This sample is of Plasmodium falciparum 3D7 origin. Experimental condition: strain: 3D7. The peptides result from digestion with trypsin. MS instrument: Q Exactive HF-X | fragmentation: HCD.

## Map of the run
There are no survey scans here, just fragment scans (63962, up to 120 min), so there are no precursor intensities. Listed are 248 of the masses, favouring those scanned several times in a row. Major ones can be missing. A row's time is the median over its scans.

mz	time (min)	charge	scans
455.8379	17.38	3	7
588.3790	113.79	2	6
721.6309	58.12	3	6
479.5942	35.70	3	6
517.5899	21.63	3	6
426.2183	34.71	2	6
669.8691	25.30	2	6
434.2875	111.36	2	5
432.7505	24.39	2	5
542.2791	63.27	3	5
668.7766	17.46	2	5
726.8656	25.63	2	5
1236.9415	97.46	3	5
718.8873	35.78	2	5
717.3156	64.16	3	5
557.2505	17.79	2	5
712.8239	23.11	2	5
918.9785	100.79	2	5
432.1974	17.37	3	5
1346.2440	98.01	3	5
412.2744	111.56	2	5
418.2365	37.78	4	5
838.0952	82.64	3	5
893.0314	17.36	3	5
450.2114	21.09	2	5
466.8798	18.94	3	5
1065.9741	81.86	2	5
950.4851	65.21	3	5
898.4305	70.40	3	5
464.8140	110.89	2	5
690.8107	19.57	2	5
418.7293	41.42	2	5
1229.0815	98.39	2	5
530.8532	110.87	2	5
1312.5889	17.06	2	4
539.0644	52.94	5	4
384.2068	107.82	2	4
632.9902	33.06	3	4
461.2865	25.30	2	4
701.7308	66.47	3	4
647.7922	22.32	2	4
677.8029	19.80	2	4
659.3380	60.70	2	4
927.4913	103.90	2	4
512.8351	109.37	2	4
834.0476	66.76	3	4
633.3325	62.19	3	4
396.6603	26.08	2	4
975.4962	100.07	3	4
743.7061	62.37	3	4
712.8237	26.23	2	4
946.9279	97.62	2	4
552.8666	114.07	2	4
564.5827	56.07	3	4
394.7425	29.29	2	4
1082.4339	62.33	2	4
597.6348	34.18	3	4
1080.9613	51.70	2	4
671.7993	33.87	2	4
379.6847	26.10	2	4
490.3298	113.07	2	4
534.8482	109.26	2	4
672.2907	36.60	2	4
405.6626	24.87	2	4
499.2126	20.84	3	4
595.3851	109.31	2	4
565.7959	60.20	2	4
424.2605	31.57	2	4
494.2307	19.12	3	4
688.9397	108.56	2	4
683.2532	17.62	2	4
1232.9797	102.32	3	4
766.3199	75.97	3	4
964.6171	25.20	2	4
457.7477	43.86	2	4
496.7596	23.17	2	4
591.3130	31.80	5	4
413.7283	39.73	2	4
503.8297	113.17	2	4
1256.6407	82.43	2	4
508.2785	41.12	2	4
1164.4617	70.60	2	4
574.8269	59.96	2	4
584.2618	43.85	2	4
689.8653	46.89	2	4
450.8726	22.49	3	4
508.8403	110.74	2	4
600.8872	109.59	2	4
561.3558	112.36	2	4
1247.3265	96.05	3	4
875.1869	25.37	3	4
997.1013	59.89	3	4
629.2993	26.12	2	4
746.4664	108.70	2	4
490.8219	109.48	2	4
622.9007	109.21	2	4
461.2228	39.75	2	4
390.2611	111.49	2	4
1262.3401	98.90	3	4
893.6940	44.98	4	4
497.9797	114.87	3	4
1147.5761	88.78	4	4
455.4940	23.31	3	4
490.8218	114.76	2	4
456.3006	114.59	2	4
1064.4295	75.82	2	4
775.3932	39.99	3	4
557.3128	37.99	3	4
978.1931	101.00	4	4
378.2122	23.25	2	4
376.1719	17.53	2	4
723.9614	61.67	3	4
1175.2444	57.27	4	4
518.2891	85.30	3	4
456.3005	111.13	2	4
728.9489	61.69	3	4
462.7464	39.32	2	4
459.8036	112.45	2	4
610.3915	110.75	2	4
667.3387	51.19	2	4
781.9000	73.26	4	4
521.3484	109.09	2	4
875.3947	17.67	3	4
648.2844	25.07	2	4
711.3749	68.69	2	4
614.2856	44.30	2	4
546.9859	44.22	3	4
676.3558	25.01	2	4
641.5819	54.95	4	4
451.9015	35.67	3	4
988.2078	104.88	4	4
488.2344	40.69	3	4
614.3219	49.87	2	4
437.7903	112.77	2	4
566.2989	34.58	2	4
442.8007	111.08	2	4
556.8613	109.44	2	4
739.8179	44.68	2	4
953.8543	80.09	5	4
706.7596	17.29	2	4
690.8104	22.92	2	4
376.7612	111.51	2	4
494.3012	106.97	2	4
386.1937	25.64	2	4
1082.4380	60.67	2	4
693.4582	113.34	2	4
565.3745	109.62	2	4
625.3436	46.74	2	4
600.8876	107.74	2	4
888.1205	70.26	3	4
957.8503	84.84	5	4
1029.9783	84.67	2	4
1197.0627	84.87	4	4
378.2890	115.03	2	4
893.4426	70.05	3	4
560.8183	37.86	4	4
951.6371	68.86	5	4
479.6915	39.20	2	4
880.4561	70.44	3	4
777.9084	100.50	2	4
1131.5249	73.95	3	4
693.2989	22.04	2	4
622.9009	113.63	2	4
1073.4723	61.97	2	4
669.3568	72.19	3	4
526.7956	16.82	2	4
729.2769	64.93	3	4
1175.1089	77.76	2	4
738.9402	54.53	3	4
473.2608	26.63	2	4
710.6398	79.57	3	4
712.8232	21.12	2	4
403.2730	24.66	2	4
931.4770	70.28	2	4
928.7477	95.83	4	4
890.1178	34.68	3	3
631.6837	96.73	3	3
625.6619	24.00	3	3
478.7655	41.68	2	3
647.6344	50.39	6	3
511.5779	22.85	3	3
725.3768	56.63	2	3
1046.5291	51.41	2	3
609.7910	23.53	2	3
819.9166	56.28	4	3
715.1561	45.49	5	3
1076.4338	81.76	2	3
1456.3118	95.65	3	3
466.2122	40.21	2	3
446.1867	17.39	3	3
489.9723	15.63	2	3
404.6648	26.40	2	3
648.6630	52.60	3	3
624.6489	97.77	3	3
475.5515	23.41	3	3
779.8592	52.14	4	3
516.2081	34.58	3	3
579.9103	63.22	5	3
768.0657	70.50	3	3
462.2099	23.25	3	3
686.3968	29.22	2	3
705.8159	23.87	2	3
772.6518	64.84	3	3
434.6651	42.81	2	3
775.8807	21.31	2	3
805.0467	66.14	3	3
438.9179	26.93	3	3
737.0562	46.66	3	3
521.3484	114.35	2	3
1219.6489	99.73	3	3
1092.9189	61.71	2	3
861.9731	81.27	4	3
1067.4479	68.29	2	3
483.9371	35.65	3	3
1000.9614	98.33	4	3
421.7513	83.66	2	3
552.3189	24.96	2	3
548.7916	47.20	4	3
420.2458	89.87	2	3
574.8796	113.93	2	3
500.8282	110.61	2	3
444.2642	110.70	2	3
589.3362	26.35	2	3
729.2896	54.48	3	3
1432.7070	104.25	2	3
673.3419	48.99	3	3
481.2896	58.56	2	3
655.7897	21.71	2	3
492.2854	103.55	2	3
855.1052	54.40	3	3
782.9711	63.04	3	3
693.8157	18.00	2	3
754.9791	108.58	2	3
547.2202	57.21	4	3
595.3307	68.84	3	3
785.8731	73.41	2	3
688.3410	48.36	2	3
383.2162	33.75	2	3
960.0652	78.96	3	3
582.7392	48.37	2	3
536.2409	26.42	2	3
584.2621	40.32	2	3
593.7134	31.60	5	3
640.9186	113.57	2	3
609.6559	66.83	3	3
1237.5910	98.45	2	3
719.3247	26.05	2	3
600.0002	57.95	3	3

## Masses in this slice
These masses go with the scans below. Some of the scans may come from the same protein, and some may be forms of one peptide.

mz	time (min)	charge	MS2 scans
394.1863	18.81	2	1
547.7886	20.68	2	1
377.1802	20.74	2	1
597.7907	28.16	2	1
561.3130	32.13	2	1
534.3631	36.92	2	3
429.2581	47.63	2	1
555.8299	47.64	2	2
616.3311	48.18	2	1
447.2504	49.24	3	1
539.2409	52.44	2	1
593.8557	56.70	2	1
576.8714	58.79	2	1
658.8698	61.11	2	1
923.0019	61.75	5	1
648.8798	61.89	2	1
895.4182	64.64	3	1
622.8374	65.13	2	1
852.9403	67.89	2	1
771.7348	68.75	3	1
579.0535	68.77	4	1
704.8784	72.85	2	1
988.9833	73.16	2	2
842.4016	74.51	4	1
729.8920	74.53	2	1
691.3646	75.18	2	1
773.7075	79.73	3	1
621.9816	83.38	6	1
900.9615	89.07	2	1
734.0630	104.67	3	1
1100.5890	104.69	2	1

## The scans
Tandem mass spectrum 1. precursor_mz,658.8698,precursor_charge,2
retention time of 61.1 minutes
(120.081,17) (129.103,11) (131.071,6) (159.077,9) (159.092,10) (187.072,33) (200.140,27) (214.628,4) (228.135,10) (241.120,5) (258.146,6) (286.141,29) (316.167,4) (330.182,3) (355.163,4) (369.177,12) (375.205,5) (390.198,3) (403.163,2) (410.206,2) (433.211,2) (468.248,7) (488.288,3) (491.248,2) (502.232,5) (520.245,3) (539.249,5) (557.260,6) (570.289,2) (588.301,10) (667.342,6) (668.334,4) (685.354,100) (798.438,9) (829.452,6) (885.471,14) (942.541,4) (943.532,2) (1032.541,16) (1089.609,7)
Labelled peaks: 942.54 -> y8, 1089.61 -> y9 +F, 228.14 -> b2 +NI, 375.21 -> b3 +F, 488.29 -> b4 +L, 829.45 -> b7 +NNI, 129.10 -> y1-18, 200.14 -> a2, 120.08 -> imm. F
Proposed peptide: NIFLNNINNIK - high
From: Nucleoporin NUP637, putative (PF3D7_0609000, C6KST7)
Looks chimeric with: DAVFSLPPTNEK (2+, m/z 659.34): 187.07 -> b2, 286.14 -> b3, 390.20 -> y3, 433.21 -> b4, 491.25 -> y4, 520.25 -> b5, 588.30 -> y5, 685.35 -> y6, 798.44 -> y7, 885.47 -> y8, 1032.54 -> y9

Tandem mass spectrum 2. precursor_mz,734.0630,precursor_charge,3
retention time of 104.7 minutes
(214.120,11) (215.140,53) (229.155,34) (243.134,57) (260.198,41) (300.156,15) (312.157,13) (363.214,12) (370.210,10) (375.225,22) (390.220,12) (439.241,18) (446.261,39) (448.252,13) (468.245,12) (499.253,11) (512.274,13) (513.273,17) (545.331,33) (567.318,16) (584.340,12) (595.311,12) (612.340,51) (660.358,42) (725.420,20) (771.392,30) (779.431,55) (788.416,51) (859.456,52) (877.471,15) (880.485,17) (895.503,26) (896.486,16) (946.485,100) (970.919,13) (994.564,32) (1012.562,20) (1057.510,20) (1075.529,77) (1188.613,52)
Labelled peaks: 260.20 -> y2 +LK, 375.23 -> y3 +D, 446.26 -> y4 +A, 545.33 -> y5 +V, 660.36 -> y6 +D, 788.42 -> y7 +Q, 859.46 -> y8 +A, 946.49 -> y9 +S, 1075.53 -> y10 +E, 1188.61 -> y11 +I, 243.13 -> b2 +IE, 300.16 -> b3 +G, 513.27 -> b5 +VN, 612.34 -> b6 +V, 725.42 -> b7 +L, 1012.56 -> b10 +TSV, 771.39 -> y7-17, 1057.51 -> y10-18, 595.31 -> b6-17, 994.56 -> b10-18, 215.14 -> a2, 584.34 -> a6, 214.12 -> internal-VN, 370.21 -> internal-GVNV
Proposed peptide: IEGVNVLTSVIESAQDVADLK - very high
From: Cofilin/actin-depolymerizing factor homolog 1 (PFE0165w, Q8I467)

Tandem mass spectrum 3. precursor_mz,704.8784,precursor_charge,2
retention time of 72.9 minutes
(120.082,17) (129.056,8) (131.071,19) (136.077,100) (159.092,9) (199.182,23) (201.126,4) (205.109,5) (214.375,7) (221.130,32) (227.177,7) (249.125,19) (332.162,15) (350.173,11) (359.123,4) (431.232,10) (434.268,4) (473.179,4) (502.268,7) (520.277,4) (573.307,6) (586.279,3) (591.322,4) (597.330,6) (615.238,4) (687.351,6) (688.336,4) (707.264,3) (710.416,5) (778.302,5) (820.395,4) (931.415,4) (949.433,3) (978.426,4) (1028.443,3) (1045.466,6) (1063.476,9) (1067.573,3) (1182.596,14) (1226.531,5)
Labelled peaks: 434.27 -> y4, 597.33 -> y5 +Y, 710.42 -> y6 +L, 1067.57 -> y9 +DEL, 1182.60 -> y10 +D, 227.18 -> b2 +LL, 586.28 -> b5 +DDE, 199.18 -> a2, 136.08 -> imm. Y
Proposed peptide: LLDDELLYSTVK - moderate
From: RNA helicase (PF3D7_1231600, Q8I5A4), if the peptide is right

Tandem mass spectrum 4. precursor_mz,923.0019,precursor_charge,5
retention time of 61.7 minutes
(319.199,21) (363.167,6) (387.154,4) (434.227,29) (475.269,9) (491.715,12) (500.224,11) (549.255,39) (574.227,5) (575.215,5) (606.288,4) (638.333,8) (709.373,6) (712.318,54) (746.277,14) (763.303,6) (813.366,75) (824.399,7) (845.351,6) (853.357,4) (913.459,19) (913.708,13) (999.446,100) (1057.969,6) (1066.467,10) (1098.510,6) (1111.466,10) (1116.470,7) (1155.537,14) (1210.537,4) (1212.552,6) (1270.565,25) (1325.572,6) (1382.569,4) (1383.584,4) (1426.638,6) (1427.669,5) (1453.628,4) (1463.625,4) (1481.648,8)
Labelled peaks: nothing assigned
Proposed peptide: not identified

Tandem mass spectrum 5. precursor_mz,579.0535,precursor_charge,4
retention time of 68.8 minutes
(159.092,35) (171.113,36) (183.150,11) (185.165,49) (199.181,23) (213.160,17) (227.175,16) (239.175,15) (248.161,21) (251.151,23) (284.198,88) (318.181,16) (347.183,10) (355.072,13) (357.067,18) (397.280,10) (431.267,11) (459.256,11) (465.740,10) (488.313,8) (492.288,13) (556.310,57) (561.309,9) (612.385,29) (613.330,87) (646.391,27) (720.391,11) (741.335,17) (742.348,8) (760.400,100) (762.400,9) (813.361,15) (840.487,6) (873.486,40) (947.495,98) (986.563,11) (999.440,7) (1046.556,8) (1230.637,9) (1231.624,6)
Labelled peaks: 248.16 -> y2 +TK, 492.29 -> y4 +MI, 720.39 -> y6 +DI, 1230.64 -> y11, 251.15 -> b2 +HI, 741.34 -> b6, 347.18 -> b3-18
Proposed peptide: HINFNDLTKPINADDIMITK - high
From: Vesicle-fusing ATPase (PF3D7_0303000, O77313)

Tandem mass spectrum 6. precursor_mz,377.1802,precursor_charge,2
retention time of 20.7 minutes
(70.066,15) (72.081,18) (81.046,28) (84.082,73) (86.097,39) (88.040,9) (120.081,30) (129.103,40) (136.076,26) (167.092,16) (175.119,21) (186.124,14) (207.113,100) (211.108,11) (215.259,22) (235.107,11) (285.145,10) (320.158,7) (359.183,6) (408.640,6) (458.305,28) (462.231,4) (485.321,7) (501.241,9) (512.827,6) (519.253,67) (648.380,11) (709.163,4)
Labelled peaks: 175.12 -> y1 +R, 462.23 -> y4 +TEG, 519.25 -> y5 +G, 235.11 -> b2 +SF, 501.24 -> y5-18, 207.11 -> a2, 120.08 -> imm. F
Proposed peptide: SFGTEGR - high
From: Trailer hitch homolog, putative (PF3D7_1474900, Q8IK89)

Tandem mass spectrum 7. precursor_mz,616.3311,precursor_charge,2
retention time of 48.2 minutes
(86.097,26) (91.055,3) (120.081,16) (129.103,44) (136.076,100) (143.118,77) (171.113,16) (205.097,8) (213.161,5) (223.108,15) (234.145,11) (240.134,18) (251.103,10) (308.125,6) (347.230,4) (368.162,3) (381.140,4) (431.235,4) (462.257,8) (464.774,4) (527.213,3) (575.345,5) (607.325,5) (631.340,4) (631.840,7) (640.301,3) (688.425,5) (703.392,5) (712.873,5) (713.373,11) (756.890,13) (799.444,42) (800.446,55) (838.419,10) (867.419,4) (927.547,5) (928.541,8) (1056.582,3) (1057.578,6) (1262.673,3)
Labelled peaks: 234.15 -> y2 +SK, 347.23 -> y3 +I, 462.26 -> y4 +D, 575.35 -> y5 +I, 688.43 -> y6 +L, 129.10 -> y1-18, 527.21 -> b5-17, 640.30 -> b6-17, 867.42 -> b8-18, 607.33 -> prec-18^2+, 86.10 -> imm. L/I
Proposed peptide: QGTEQLIDISK - very high
From: Cytoadherence-linked asexual protein 3.1 (CLAG3.1, O77310) (or a close relative)

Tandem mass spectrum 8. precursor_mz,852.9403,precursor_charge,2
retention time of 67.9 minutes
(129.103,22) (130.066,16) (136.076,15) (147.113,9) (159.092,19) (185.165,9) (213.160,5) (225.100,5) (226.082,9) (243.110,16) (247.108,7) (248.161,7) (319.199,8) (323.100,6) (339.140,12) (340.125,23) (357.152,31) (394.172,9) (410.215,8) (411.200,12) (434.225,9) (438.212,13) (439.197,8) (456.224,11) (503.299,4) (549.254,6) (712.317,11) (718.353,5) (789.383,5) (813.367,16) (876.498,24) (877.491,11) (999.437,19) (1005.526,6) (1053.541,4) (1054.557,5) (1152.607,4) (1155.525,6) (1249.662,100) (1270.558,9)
Labelled peaks: 503.30 -> y4, 876.50 -> y7 +PYI, 1005.53 -> y8 +E, 1152.61 -> y9 +F, 1249.66 -> y10 +P, 243.11 -> b2 +QN, 357.15 -> b3 +N, 456.22 -> b4 +V, 225.10 -> b2-18, 226.08 -> b2-17, 339.14 -> b3-18, 340.13 -> b3-17, 438.21 -> b4-18, 439.20 -> b4-17, 136.08 -> imm. Y
Proposed peptide: QNNVPFEPYIISQR - very high
From: Nucleoporin NUP637, putative (PF3D7_0609000, C6KST7)

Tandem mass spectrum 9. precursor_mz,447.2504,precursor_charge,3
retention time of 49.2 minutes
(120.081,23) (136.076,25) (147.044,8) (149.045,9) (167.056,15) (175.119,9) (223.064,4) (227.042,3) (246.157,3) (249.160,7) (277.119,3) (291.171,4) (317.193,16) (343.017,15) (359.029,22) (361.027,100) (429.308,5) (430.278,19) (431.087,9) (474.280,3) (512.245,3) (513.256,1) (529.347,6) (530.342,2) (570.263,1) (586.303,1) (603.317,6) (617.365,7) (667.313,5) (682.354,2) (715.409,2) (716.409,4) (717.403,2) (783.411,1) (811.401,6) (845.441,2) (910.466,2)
Labelled peaks: 175.12 -> y1 +R, 246.16 -> y2 +A, 317.19 -> y3 +A, 430.28 -> y4 +I, 529.35 -> y5 +V, 715.41 -> y7 +GE, 512.25 -> b4, 682.35 -> b6 +LG, 811.40 -> b7 +E, 910.47 -> b8 +V, 136.08 -> imm. Y
Proposed peptide: KYGYLGEVIAAR - very high
From: Cytoadherence-linked asexual protein 3.1 (CLAG3.1, O77310) (or a close relative)

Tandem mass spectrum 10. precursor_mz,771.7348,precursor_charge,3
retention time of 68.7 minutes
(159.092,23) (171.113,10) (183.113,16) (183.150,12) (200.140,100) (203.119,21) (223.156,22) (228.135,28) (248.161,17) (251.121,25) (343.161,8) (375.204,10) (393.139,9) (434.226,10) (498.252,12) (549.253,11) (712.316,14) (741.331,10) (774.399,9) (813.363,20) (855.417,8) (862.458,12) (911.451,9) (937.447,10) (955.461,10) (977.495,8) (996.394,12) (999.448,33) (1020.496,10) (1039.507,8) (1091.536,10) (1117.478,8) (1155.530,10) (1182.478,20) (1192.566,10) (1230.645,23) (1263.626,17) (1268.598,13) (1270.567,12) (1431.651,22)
The same neutral mass as scan 5, at another charge and at about the same time. Shared peaks include scan 5's b6, y2 and y11.
Labelled peaks: 248.16 -> y2 +TK, 1020.50 -> y9, 1230.65 -> y11 +PI, 741.33 -> b6, 955.46 -> b8 +LT, 911.45 -> b16^2+, 937.45 -> b8-18, 223.16 -> a2
Proposed peptide: HINFNDLTKPINADDIMITK - high
From: Vesicle-fusing ATPase (PF3D7_0303000, O77313)

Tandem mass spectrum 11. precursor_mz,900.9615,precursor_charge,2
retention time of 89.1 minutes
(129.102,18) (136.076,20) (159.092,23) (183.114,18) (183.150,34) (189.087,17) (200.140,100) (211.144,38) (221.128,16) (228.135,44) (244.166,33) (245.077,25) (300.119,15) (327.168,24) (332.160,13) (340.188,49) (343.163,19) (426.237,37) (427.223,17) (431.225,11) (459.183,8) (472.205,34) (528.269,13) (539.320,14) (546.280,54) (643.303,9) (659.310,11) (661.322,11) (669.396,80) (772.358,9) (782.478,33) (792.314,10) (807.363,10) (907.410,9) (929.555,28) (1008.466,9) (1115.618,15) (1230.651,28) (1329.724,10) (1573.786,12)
Labelled peaks: 244.17 -> y2 +PK, 669.40 -> y6, 782.48 -> y7 +L, 929.56 -> y8 +F, 1115.62 -> y9 +W, 1230.65 -> y10 +D, 1329.72 -> y11 +V, 1573.79 -> y13 +DE, 228.14 -> b2 +NI, 343.16 -> b3 +D, 472.21 -> b4 +E, 129.10 -> y1-18, 200.14 -> a2, 183.15 -> internal-LP-28, 211.14 -> internal-LP, 245.08 -> internal-DE, 327.17 -> internal-PTQ, 426.24 -> internal-PTQV, 159.09 -> imm. W
Proposed peptide: NIDEVDWFLPTQVPK - very high
From: Uncharacterized protein (PF3D7_1338700, A0A5K1K8M0)

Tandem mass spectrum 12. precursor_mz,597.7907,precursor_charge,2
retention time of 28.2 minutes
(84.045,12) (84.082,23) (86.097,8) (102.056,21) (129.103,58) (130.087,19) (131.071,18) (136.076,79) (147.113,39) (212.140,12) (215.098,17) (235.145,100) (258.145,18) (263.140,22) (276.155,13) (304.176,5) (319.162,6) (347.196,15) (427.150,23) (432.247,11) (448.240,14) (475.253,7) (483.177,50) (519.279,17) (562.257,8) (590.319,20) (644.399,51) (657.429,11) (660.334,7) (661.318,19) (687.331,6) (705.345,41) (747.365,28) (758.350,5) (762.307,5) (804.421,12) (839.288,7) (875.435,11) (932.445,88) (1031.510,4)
Labelled peaks: 660.33 -> y5, 747.37 -> y6 +S, 932.45 -> y8 +GQ, 1031.51 -> y9 +V, 263.14 -> b2 +YV, 235.15 -> a2, 84.05 -> imm. E-18, 86.10 -> imm. L/I, 102.06 -> imm. E, 136.08 -> imm. Y
Proposed peptide: YVGQSEENIR - high
From: Vesicle-fusing ATPase (PF3D7_0303000, O77313)

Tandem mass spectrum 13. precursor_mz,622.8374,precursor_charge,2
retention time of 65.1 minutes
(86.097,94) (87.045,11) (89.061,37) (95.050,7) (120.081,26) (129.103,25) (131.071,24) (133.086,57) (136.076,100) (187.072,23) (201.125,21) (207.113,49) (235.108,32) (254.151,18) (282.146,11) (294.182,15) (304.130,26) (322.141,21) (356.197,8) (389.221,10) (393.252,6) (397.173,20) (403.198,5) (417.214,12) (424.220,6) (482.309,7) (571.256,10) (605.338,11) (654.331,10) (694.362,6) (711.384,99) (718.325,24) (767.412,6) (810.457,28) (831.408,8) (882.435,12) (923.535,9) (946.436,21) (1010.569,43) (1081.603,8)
Labelled peaks: 711.38 -> y5, 356.20 -> y5^2+, 810.46 -> y6 +V, 923.54 -> y7 +I, 1010.57 -> y8 +S, 1081.60 -> y9 +A, 235.11 -> b2 +YA, 322.14 -> b3 +S, 694.36 -> y5-17, 304.13 -> b3-18, 417.21 -> b4-18, 207.11 -> a2, 201.13 -> internal-SI, 86.10 -> imm. L/I, 136.08 -> imm. Y
Proposed peptide: YASIVPLYYR - very high
From: Ras-related protein Rab-5A (PF3D7_0211200, O96193)

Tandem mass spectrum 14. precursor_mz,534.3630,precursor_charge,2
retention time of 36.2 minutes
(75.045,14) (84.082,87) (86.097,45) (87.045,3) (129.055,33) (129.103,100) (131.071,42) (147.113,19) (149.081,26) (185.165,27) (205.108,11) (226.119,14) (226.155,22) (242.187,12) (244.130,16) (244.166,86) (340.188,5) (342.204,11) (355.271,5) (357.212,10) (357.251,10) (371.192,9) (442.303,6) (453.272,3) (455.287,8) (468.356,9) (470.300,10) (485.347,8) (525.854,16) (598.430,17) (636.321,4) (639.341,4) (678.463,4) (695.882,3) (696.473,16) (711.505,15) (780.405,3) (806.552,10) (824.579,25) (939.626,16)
Labelled peaks: 147.11 -> y1 +K, 598.43 -> y5, 711.51 -> y6 +L, 244.13 -> b2 +DK, 357.21 -> b3 +L, 470.30 -> b4 +L, 129.10 -> y1-18, 242.19 -> y2-18, 355.27 -> y3-18, 226.12 -> b2-18, 340.19 -> b3-17, 453.27 -> b4-17, 442.30 -> a4, 525.85 -> prec-17^2+, 84.08 -> imm. K-17, 86.10 -> imm. L/I
Proposed peptide: DKLLKPLIK - low; or DKLKLPLIK - very low
Two adjacent residues could be the other way round.

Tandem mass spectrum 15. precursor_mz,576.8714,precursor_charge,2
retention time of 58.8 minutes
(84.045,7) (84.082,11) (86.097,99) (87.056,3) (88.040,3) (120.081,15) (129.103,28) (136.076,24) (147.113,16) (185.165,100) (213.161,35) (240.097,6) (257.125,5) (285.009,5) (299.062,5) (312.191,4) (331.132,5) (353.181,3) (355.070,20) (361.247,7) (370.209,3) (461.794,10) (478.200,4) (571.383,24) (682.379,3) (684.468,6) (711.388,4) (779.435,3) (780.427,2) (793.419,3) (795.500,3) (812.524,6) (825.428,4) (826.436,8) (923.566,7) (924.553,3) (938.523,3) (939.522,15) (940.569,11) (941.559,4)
Labelled peaks: 147.11 -> y1 +K, 361.25 -> y3 +TI, 571.38 -> y5 +PI, 684.47 -> y6 +L, 812.52 -> y7 +Q, 213.16 -> b2 +VI, 129.10 -> y1-18, 795.50 -> y7-17, 923.57 -> y8-17, 461.79 -> y8-18^2+, 185.17 -> a2, 257.13 -> internal-QQ, 312.19 -> internal-PIT, 370.21 -> internal-IQQ, 84.05 -> imm. Q-17, 84.08 -> imm. K-17, 86.10 -> imm. L/I
Proposed peptide: VIQQLPITIK - very high
From: IWS1-like protein, putative (PF3D7_1108000, Q8IIS2)

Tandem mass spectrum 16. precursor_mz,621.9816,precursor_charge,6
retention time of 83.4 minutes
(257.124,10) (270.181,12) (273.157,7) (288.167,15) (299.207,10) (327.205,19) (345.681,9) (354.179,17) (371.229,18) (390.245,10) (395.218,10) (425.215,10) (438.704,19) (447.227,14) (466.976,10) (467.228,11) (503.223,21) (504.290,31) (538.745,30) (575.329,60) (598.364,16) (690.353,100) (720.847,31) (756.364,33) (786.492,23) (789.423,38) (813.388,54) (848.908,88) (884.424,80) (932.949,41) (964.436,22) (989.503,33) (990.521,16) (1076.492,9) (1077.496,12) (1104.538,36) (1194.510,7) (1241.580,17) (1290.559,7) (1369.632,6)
Labelled peaks: nothing assigned
Proposed peptide: none found

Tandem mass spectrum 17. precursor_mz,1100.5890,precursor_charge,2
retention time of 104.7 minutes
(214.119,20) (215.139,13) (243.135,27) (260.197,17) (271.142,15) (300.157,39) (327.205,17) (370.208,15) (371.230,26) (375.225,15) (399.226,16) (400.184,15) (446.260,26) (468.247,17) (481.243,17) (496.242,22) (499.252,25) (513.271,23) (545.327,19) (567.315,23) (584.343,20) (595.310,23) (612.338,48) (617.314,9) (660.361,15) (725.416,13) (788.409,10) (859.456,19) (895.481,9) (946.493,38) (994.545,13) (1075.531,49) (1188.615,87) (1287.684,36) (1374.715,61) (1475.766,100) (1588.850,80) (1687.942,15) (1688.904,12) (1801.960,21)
The same neutral mass as scan 2, in a different charge state and at about the same time. Shared peaks include that scan's y3, y4, y5, y6, y8, y9, y10 and y11.
Labelled peaks: 260.20 -> y2 +LK, 375.23 -> y3 +D, 446.26 -> y4 +A, 545.33 -> y5 +V, 660.36 -> y6 +D, 859.46 -> y8 +AQ, 946.49 -> y9 +S, 1075.53 -> y10 +E, 1188.62 -> y11 +I, 1287.68 -> y12 +V, 1374.72 -> y13 +S, 1475.77 -> y14 +T, 1588.85 -> y15 +L, 1801.96 -> y17 +NV, 243.14 -> b2 +IE, 300.16 -> b3 +G, 399.23 -> b4 +V, 513.27 -> b5 +N, 612.34 -> b6 +V, 725.42 -> b7 +L, 496.24 -> b5-17, 595.31 -> b6-17, 215.14 -> a2, 371.23 -> a4, 584.34 -> a6, 214.12 -> internal-VN, 271.14 -> internal-GVN, 327.21 -> internal-NVL, 370.21 -> internal-GVNV, 400.18 -> internal-EGVN
Proposed peptide: IEGVNVLTSVIESAQDVADLK - very high
From: Cofilin/actin-depolymerizing factor homolog 1 (PFE0165w, Q8I467)

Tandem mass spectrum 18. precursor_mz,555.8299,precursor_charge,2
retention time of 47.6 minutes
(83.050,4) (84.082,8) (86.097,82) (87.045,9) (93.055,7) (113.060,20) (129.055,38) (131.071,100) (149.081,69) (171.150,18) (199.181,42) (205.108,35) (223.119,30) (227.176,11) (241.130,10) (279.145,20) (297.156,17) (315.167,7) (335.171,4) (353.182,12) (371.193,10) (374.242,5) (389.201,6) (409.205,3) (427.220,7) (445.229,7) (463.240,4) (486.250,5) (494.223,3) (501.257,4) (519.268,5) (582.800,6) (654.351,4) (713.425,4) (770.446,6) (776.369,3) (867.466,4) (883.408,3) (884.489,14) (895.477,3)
Labelled peaks: 374.24 -> y3 +LNK, 713.43 -> y6 +PEI, 770.45 -> y7 +G, 884.49 -> y8 +N, 227.18 -> b2 +II, 867.47 -> y8-17, 199.18 -> a2, 84.08 -> imm. K-17, 86.10 -> imm. L/I
Proposed peptide: IINGPEILNK - high
From: Vesicle-fusing ATPase (PF3D7_0303000, O77313)

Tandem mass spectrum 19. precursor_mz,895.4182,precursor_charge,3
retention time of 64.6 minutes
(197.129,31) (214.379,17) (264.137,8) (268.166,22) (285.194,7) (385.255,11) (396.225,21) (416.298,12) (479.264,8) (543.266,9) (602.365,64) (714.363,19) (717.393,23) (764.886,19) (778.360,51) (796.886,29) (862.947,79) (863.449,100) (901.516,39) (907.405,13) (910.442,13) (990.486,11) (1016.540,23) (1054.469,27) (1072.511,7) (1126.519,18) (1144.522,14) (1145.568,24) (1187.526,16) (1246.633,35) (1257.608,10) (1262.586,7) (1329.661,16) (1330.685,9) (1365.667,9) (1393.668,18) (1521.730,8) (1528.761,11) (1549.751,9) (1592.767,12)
Labelled peaks: 778.36 -> y7, 907.41 -> y8 +E, 1054.47 -> y9 +F, 1144.52 -> b10, 1257.61 -> b11 +I, 714.36 -> y7-64, 1262.59 -> y12-64, 910.44 -> b8-18, 1126.52 -> b10-18
Proposed peptide: AYHEQLSVSEITNSAFEPANM(+15.99)MAK - very low; or AYHEQLSVSEITNSAFEPANMM(+15.99)AK - very low
The peaks do not settle the modification site.
From: Tubulin alpha chain (PF3D7_0903700, Q6ZLZ9), if the peptide is right

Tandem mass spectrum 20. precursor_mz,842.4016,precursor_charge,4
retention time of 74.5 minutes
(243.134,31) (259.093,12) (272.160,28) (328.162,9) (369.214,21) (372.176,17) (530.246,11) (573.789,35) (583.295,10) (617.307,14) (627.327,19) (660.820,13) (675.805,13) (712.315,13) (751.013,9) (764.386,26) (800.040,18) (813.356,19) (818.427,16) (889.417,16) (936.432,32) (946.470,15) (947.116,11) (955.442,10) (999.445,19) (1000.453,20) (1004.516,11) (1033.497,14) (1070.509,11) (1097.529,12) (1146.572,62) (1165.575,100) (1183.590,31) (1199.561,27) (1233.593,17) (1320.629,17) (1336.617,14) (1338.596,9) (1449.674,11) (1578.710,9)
Labelled peaks: 627.33 -> y5, 764.39 -> y6 +H, 936.43 -> y8 +GD, 1146.57 -> y10 +PI, 573.79 -> y10^2+, 1233.59 -> y11 +S, 617.31 -> y11^2+, 1320.63 -> y12 +S, 660.82 -> y12^2+, 1449.67 -> y13 +E, 1578.71 -> y14 +E, 889.42 -> y16^2+ +AQ, 272.16 -> b3 +SAL, 530.25 -> b5 +EE, 243.13 -> internal-LE, 259.09 -> internal-EE, 328.16 -> internal-NNV, 372.18 -> internal-LEE
Proposed peptide: SALEELNNVFTNKEAQEESSPIGDHGTFFR - high
From: Cytoadherence-linked asexual protein 3.1 (CLAG3.1, O77310)

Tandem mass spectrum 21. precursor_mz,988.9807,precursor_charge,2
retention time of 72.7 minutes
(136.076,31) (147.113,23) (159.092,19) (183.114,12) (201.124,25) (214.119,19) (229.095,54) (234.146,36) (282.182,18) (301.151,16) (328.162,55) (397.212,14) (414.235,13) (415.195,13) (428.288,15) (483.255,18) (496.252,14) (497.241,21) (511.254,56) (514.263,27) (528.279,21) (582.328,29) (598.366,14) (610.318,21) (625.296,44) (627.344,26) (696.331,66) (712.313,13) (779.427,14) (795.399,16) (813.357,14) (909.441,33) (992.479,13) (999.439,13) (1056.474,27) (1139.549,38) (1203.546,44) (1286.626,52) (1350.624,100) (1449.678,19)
Labelled peaks: 147.11 -> y1 +K, 234.15 -> y2 +S, 397.21 -> y3 +Y, 511.25 -> y4 +N, 625.30 -> y5 +N, 696.33 -> y6 +A, 795.40 -> y7 +V, 909.44 -> y8 +N, 1056.47 -> y9 +M(+15.99), 1203.55 -> y10 +F, 1350.62 -> y11 +F, 1449.68 -> y12 +V, 201.12 -> b2 +IS, 414.24 -> b4 +VN, 528.28 -> b5 +N, 627.34 -> b6 +V, 992.48 -> y9-64, 1139.55 -> y10-64, 1286.63 -> y11-64, 183.11 -> b2-18, 282.18 -> b3-18, 610.32 -> b6-17, 214.12 -> internal-VN, 229.10 -> internal-NN, 301.15 -> internal-SVN, 328.16 -> internal-VNN, 415.20 -> internal-SVNN, 136.08 -> imm. Y
Proposed peptide: ISVNNVFFM(+15.99)NVANNYSK - very high
From: Cytoadherence-linked asexual protein 3.1 (CLAG3.1, O77310) (or a close relative)

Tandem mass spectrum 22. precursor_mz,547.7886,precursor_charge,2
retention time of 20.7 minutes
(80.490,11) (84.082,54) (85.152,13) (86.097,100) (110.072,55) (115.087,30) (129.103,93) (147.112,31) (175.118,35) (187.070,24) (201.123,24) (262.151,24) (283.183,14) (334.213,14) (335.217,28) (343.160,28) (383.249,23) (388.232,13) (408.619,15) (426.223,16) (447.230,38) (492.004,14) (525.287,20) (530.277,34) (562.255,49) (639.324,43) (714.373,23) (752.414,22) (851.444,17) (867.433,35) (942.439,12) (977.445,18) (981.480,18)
Labelled peaks: 175.12 -> y1 +R, 388.23 -> y3 +NV, 525.29 -> y4 +H, 639.32 -> y5 +N, 752.41 -> y6 +I, 867.43 -> y7 +D, 981.48 -> y8 +N, 343.16 -> b3 +IND, 86.10 -> imm. L/I, 110.07 -> imm. H
Proposed peptide: INDINHNVR - very high
From: Merozoite organizing protein (PF3D7_0917000, Q8I2Y3)

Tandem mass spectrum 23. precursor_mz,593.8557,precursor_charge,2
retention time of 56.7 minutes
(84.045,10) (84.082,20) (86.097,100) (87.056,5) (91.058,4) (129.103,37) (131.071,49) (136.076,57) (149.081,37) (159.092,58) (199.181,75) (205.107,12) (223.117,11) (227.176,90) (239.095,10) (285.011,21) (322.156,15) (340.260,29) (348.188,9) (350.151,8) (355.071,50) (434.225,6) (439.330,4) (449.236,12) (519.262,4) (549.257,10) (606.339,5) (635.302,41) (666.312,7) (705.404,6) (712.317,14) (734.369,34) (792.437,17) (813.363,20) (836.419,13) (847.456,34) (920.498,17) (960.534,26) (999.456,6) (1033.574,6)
Labelled peaks: 348.19 -> y4, 449.24 -> y5 +T, 635.30 -> y7 +GE, 734.37 -> y8 +V, 847.46 -> y9 +L, 960.53 -> y10 +I, 227.18 -> b2 +IL, 340.26 -> b3 +I, 129.10 -> y1-18, 199.18 -> a2, 439.33 -> internal-LILV, 84.05 -> imm. E-18, 84.08 -> imm. K-17, 86.10 -> imm. L/I
Proposed peptide: ILILVGETGSGK - low; or IIIIVGETGSGK - low
These differ only by I and L, which have the same mass.
From: RNA helicase (PF3D7_1231600, Q8I5A4)

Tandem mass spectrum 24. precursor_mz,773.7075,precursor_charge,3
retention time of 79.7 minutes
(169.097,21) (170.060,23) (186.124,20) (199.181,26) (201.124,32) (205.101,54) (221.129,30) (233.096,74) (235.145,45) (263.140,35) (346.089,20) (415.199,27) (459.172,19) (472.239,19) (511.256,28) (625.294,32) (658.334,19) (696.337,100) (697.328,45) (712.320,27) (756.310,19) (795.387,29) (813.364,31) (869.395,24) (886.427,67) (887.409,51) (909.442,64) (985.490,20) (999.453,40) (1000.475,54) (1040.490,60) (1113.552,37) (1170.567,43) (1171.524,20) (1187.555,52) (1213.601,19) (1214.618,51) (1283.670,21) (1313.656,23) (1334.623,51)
Against scan 21, this peptide measures about 342.15 Da heavier. Shared peaks include that scan's y4, y5, y6, y7 and y8.
Labelled peaks: 511.26 -> y4, 625.29 -> y5 +N, 696.34 -> y6 +A, 795.39 -> y7 +V, 909.44 -> y8 +N, 1040.49 -> y9 +M, 1187.56 -> y10 +F, 1334.62 -> y11 +F, 472.24 -> b4, 658.33 -> b6 +SV, 886.43 -> b8 +NN, 985.49 -> b9 +V, 869.40 -> b8-17, 697.33 -> b12-17^2+, 201.12 -> internal-IS
Proposed peptide: DDKISVNNVFFMNVANNYSK - very high
From: Cytoadherence-linked asexual protein 3.1 (CLAG3.1, O77310) (or a close relative)

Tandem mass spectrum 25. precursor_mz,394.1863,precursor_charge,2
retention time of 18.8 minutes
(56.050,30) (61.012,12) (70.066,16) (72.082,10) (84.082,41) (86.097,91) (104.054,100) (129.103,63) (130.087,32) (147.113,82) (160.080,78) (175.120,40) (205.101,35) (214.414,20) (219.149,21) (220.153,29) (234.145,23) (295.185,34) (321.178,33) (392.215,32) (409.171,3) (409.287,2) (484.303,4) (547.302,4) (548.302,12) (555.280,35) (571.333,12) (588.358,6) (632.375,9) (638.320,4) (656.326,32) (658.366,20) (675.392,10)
Labelled peaks: 147.11 -> y1 +K, 234.15 -> y2 +S, 321.18 -> y3 +S, 392.22 -> y4 +A, 555.28 -> y5 +Y, 656.33 -> y6 +T, 129.10 -> y1-18, 130.09 -> y1-17, 638.32 -> y6-18, 205.10 -> a2, 409.17 -> internal-YASS, 84.08 -> imm. K-17, 104.05 -> imm. M
Proposed peptide: MTYASSK - very high
From: Cofilin/actin-depolymerizing factor homolog 1 (PFE0165w, Q8I467)

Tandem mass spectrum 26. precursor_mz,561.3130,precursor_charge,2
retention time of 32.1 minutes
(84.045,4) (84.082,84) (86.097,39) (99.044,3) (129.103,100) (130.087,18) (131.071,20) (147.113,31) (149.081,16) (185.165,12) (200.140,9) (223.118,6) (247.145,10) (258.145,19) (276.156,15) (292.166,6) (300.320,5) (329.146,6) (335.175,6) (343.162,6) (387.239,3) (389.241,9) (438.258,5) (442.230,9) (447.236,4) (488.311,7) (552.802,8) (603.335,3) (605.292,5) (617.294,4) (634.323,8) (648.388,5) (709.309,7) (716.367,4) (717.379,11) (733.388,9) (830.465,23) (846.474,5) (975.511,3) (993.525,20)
Labelled peaks: 147.11 -> y1 +K, 276.16 -> y2 +E, 389.24 -> y3 +I, 488.31 -> y4 +V, 603.34 -> y5 +D, 717.38 -> y6 +N, 830.47 -> y7 +L, 993.53 -> y8 +Y, 292.17 -> b2 +KY, 634.32 -> b5 +LND, 733.39 -> b6 +V, 846.47 -> b7 +I, 975.51 -> b8 +E, 129.10 -> y1-18, 130.09 -> y1-17, 258.15 -> y2-18, 387.24 -> b3-18, 617.29 -> b5-17, 716.37 -> b6-17, 552.80 -> prec-17^2+, 329.15 -> internal-NDV, 343.16 -> internal-LND, 442.23 -> internal-LNDV, 84.05 -> imm. E-18, 84.08 -> imm. K-17, 86.10 -> imm. L/I
Proposed peptide: KYLNDVIEK - very high
From: Large ribosomal subunit protein uL22 (PF3D7_1351400, Q8IDI5)

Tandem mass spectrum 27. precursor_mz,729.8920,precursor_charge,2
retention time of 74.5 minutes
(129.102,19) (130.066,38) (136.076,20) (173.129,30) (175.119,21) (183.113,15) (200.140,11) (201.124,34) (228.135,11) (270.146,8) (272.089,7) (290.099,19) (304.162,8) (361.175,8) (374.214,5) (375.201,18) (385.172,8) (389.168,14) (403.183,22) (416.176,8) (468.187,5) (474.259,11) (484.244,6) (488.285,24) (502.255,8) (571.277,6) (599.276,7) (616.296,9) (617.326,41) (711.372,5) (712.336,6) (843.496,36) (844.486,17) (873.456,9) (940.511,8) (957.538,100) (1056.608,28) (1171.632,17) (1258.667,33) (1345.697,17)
Labelled peaks: 175.12 -> y1 +R, 304.16 -> y2 +E, 375.20 -> y3 +A, 488.29 -> y4 +L, 617.33 -> y5 +E, 843.50 -> y7 +IL, 957.54 -> y8 +N, 1056.61 -> y9 +V, 1171.63 -> y10 +D, 1258.67 -> y11 +S, 1345.70 -> y12 +S, 201.12 -> b2 +LS, 403.18 -> b4 +SD, 502.26 -> b5 +V, 616.30 -> b6 +N, 940.51 -> y8-17, 183.11 -> b2-18, 270.15 -> b3-18, 385.17 -> b4-18, 484.24 -> b5-18, 711.37 -> b7-18, 173.13 -> a2, 474.26 -> a5, 200.14 -> internal-NI-28, 228.14 -> internal-NI, 272.09 -> internal-SSD-18, 290.10 -> internal-SSD, 389.17 -> internal-SSDV, 416.18 -> internal-SDVN
Proposed peptide: LSSDVNILELAER - very high
From: Vesicle-fusing ATPase (PF3D7_0303000, O77313)

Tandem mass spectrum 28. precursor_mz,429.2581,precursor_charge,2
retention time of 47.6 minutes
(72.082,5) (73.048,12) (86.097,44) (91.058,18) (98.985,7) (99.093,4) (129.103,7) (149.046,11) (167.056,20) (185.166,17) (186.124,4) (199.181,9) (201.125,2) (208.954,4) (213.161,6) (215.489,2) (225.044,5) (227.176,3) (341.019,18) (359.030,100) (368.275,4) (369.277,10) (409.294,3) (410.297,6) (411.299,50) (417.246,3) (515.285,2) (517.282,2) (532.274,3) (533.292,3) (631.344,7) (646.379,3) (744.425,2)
Labelled peaks: 417.25 -> y3 +IER, 532.27 -> y4 +D, 631.34 -> y5 +V, 744.43 -> y6 +L, 227.18 -> b2 +IL, 199.18 -> a2, 72.08 -> imm. V, 86.10 -> imm. L/I
Proposed peptide: ILVDIER - very high
From: U1 small nuclear ribonucleoprotein 70 kDa homolog, putative (PF3D7_1367100, Q8ID37)

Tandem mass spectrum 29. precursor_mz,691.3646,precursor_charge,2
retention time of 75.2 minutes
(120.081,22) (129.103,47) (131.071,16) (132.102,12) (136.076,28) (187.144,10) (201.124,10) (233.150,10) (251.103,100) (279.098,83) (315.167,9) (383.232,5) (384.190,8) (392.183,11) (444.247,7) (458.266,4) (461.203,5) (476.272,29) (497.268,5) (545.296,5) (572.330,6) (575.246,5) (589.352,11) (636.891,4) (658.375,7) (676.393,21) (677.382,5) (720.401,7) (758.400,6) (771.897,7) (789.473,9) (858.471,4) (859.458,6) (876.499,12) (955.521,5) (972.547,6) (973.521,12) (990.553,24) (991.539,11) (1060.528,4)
Labelled peaks: 132.10 -> y1 +I, 233.15 -> y2 +T, 476.27 -> y4 +KD, 589.35 -> y5 +L, 676.39 -> y6 +S, 789.47 -> y7 +L, 876.50 -> y8 +S, 990.55 -> y9 +N, 279.10 -> b2 +DY, 392.18 -> b3 +I, 458.27 -> y4-18, 572.33 -> y5-17, 658.38 -> y6-18, 972.55 -> y9-18, 973.52 -> y9-17, 575.25 -> b5-18, 251.10 -> a2, 201.12 -> internal-SL, 315.17 -> internal-INS, 444.25 -> internal-SLKD, 136.08 -> imm. Y
Proposed peptide: DYINSLSLKDTI - very high
From: Glycerol-3-phosphate dehydrogenase (PF3D7_0306400, O97245)

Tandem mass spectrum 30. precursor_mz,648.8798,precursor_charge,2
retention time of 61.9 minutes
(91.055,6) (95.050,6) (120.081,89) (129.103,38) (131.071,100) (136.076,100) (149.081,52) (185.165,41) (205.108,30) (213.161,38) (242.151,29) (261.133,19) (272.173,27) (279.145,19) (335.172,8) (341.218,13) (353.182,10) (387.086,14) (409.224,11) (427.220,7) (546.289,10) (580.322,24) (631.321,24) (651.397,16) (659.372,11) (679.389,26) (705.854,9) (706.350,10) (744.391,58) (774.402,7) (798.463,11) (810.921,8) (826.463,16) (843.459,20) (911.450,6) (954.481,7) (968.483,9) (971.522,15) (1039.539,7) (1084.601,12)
Labelled peaks: 744.39 -> y6, 843.46 -> y7 +V, 971.52 -> y8 +Q, 1084.60 -> y9 +I, 213.16 -> b2 +LV, 954.48 -> y8-17, 185.17 -> a2
Proposed peptide: LVIQVPEETIR - high
From: Origin recognition complex subunit 5 (ORC5, O96237)

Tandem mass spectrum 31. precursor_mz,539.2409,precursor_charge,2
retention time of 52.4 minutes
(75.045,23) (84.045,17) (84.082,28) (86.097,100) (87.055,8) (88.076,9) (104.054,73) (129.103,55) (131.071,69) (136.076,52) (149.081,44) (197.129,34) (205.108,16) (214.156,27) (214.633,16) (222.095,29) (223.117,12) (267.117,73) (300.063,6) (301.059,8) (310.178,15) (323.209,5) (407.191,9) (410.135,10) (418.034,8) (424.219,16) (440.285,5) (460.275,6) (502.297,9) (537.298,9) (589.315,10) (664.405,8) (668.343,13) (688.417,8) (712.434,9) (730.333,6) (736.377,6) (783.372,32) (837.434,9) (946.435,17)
Labelled peaks: 310.18 -> y2 +YK, 424.22 -> y3 +N, 537.30 -> y4 +L, 668.34 -> y5 +M, 783.37 -> y6 +D, 946.44 -> y7 +Y, 410.14 -> b3 +MYD, 129.10 -> y1-18, 407.19 -> y3-17, 267.12 -> a2, 84.08 -> imm. K-17, 86.10 -> imm. L/I, 87.06 -> imm. N, 104.05 -> imm. M, 136.08 -> imm. Y
Proposed peptide: MYDMLNYK - very high
From: Cytoadherence-linked asexual protein 3.1 (CLAG3.1, O77310) (or a close relative)

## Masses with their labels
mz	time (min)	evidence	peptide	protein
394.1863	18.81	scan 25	MTYASSK	PFE0165w
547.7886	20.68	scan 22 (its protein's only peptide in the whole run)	INDINHNVR	Merozoite organizing protein (Q8I2Y3) (rests on one peptide)
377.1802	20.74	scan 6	SFGTEGR	Trailer hitch homolog, putative (Q8IK89)
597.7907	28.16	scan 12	YVGQSEENIR	Vesicle-fusing ATPase (O77313)
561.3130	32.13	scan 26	KYLNDVIEK	Large ribosomal subunit protein uL22 (Q8IDI5)
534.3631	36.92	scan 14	DKLLKPLIK (uncertain)	-
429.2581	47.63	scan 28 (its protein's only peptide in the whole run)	ILVDIER	U1 small nuclear ribonucleoprotein 70 kDa homolog, putative (Q8ID37) (rests on one peptide)
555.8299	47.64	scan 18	IINGPEILNK	Vesicle-fusing ATPase (O77313)
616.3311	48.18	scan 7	QGTEQLIDISK	CLAG3.1 (or a close relative)
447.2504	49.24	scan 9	KYGYLGEVIAAR	CLAG3.1 (or a close relative)
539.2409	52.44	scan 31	MYDMLNYK	CLAG3.1 (or a close relative)
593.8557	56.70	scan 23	ILILVGETGSGK (I or L uncertain)	RNA helicase (Q8I5A4)
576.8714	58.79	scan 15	VIQQLPITIK	IWS1-like protein, putative (Q8IIS2)
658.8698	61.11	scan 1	NIFLNNINNIK	Nucleoporin NUP637, putative (C6KST7)
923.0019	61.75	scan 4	unassigned	-
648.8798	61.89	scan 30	LVIQVPEETIR	ORC5
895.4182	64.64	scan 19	AYHEQLSVSEITNSAFEPANM(+15.99)MAK (only a guess)	Tubulin alpha chain (Q6ZLZ9), if the peptide is right
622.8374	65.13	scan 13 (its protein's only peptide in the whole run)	YASIVPLYYR	Ras-related protein Rab-5A (O96193) (rests on one peptide)
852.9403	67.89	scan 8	QNNVPFEPYIISQR	Nucleoporin NUP637, putative (C6KST7)
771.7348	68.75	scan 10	HINFNDLTKPINADDIMITK	Vesicle-fusing ATPase (O77313)
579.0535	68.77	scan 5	HINFNDLTKPINADDIMITK	Vesicle-fusing ATPase (O77313)
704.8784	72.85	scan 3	LLDDELLYSTVK (uncertain)	RNA helicase (Q8I5A4), if the peptide is right
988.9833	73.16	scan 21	ISVNNVFFM(+15.99)NVANNYSK	CLAG3.1 (or a close relative)
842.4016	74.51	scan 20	SALEELNNVFTNKEAQEESSPIGDHGTFFR	CLAG3.1
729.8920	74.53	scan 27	LSSDVNILELAER	Vesicle-fusing ATPase (O77313)
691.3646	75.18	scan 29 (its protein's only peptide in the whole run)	DYINSLSLKDTI	Glycerol-3-phosphate dehydrogenase (O97245) (rests on one peptide)
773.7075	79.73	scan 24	DDKISVNNVFFMNVANNYSK	CLAG3.1 (or a close relative)
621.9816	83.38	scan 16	unassigned	-
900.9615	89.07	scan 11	NIDEVDWFLPTQVPK	Uncharacterized protein (A0A5K1K8M0)
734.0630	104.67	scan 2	IEGVNVLTSVIESAQDVADLK	PFE0165w
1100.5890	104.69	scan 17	IEGVNVLTSVIESAQDVADLK	PFE0165w

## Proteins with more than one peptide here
- Scans 1 and 8: 2 peptides of Nucleoporin NUP637, putative (PF3D7_0609000, C6KST7). These scans cover residues 2314-2327 and 4106-4116 of its 6077 residues.
- Scans 2, 17 and 25: 2 peptides of Cofilin/actin-depolymerizing factor homolog 1 (PFE0165w, Q8I467). These scans cover residues 89-95 and 102-122 of its 122 residues.
- Scans 5, 10, 12, 18 and 27: 4 peptides of Vesicle-fusing ATPase (PF3D7_0303000, O77313). These scans cover residues 318-337, 455-467 and 491-510 of its 783 residues.
- Scans 7, 9, 20, 21, 24 and 31: 6 peptides of Cytoadherence-linked asexual protein 3.1 (CLAG3.1, O77310). These scans cover residues 95-105, 185-214, 921-940, 1050-1057 and 1278-1289 of its 1417 residues. 5 of the peptides could also come from a close relative.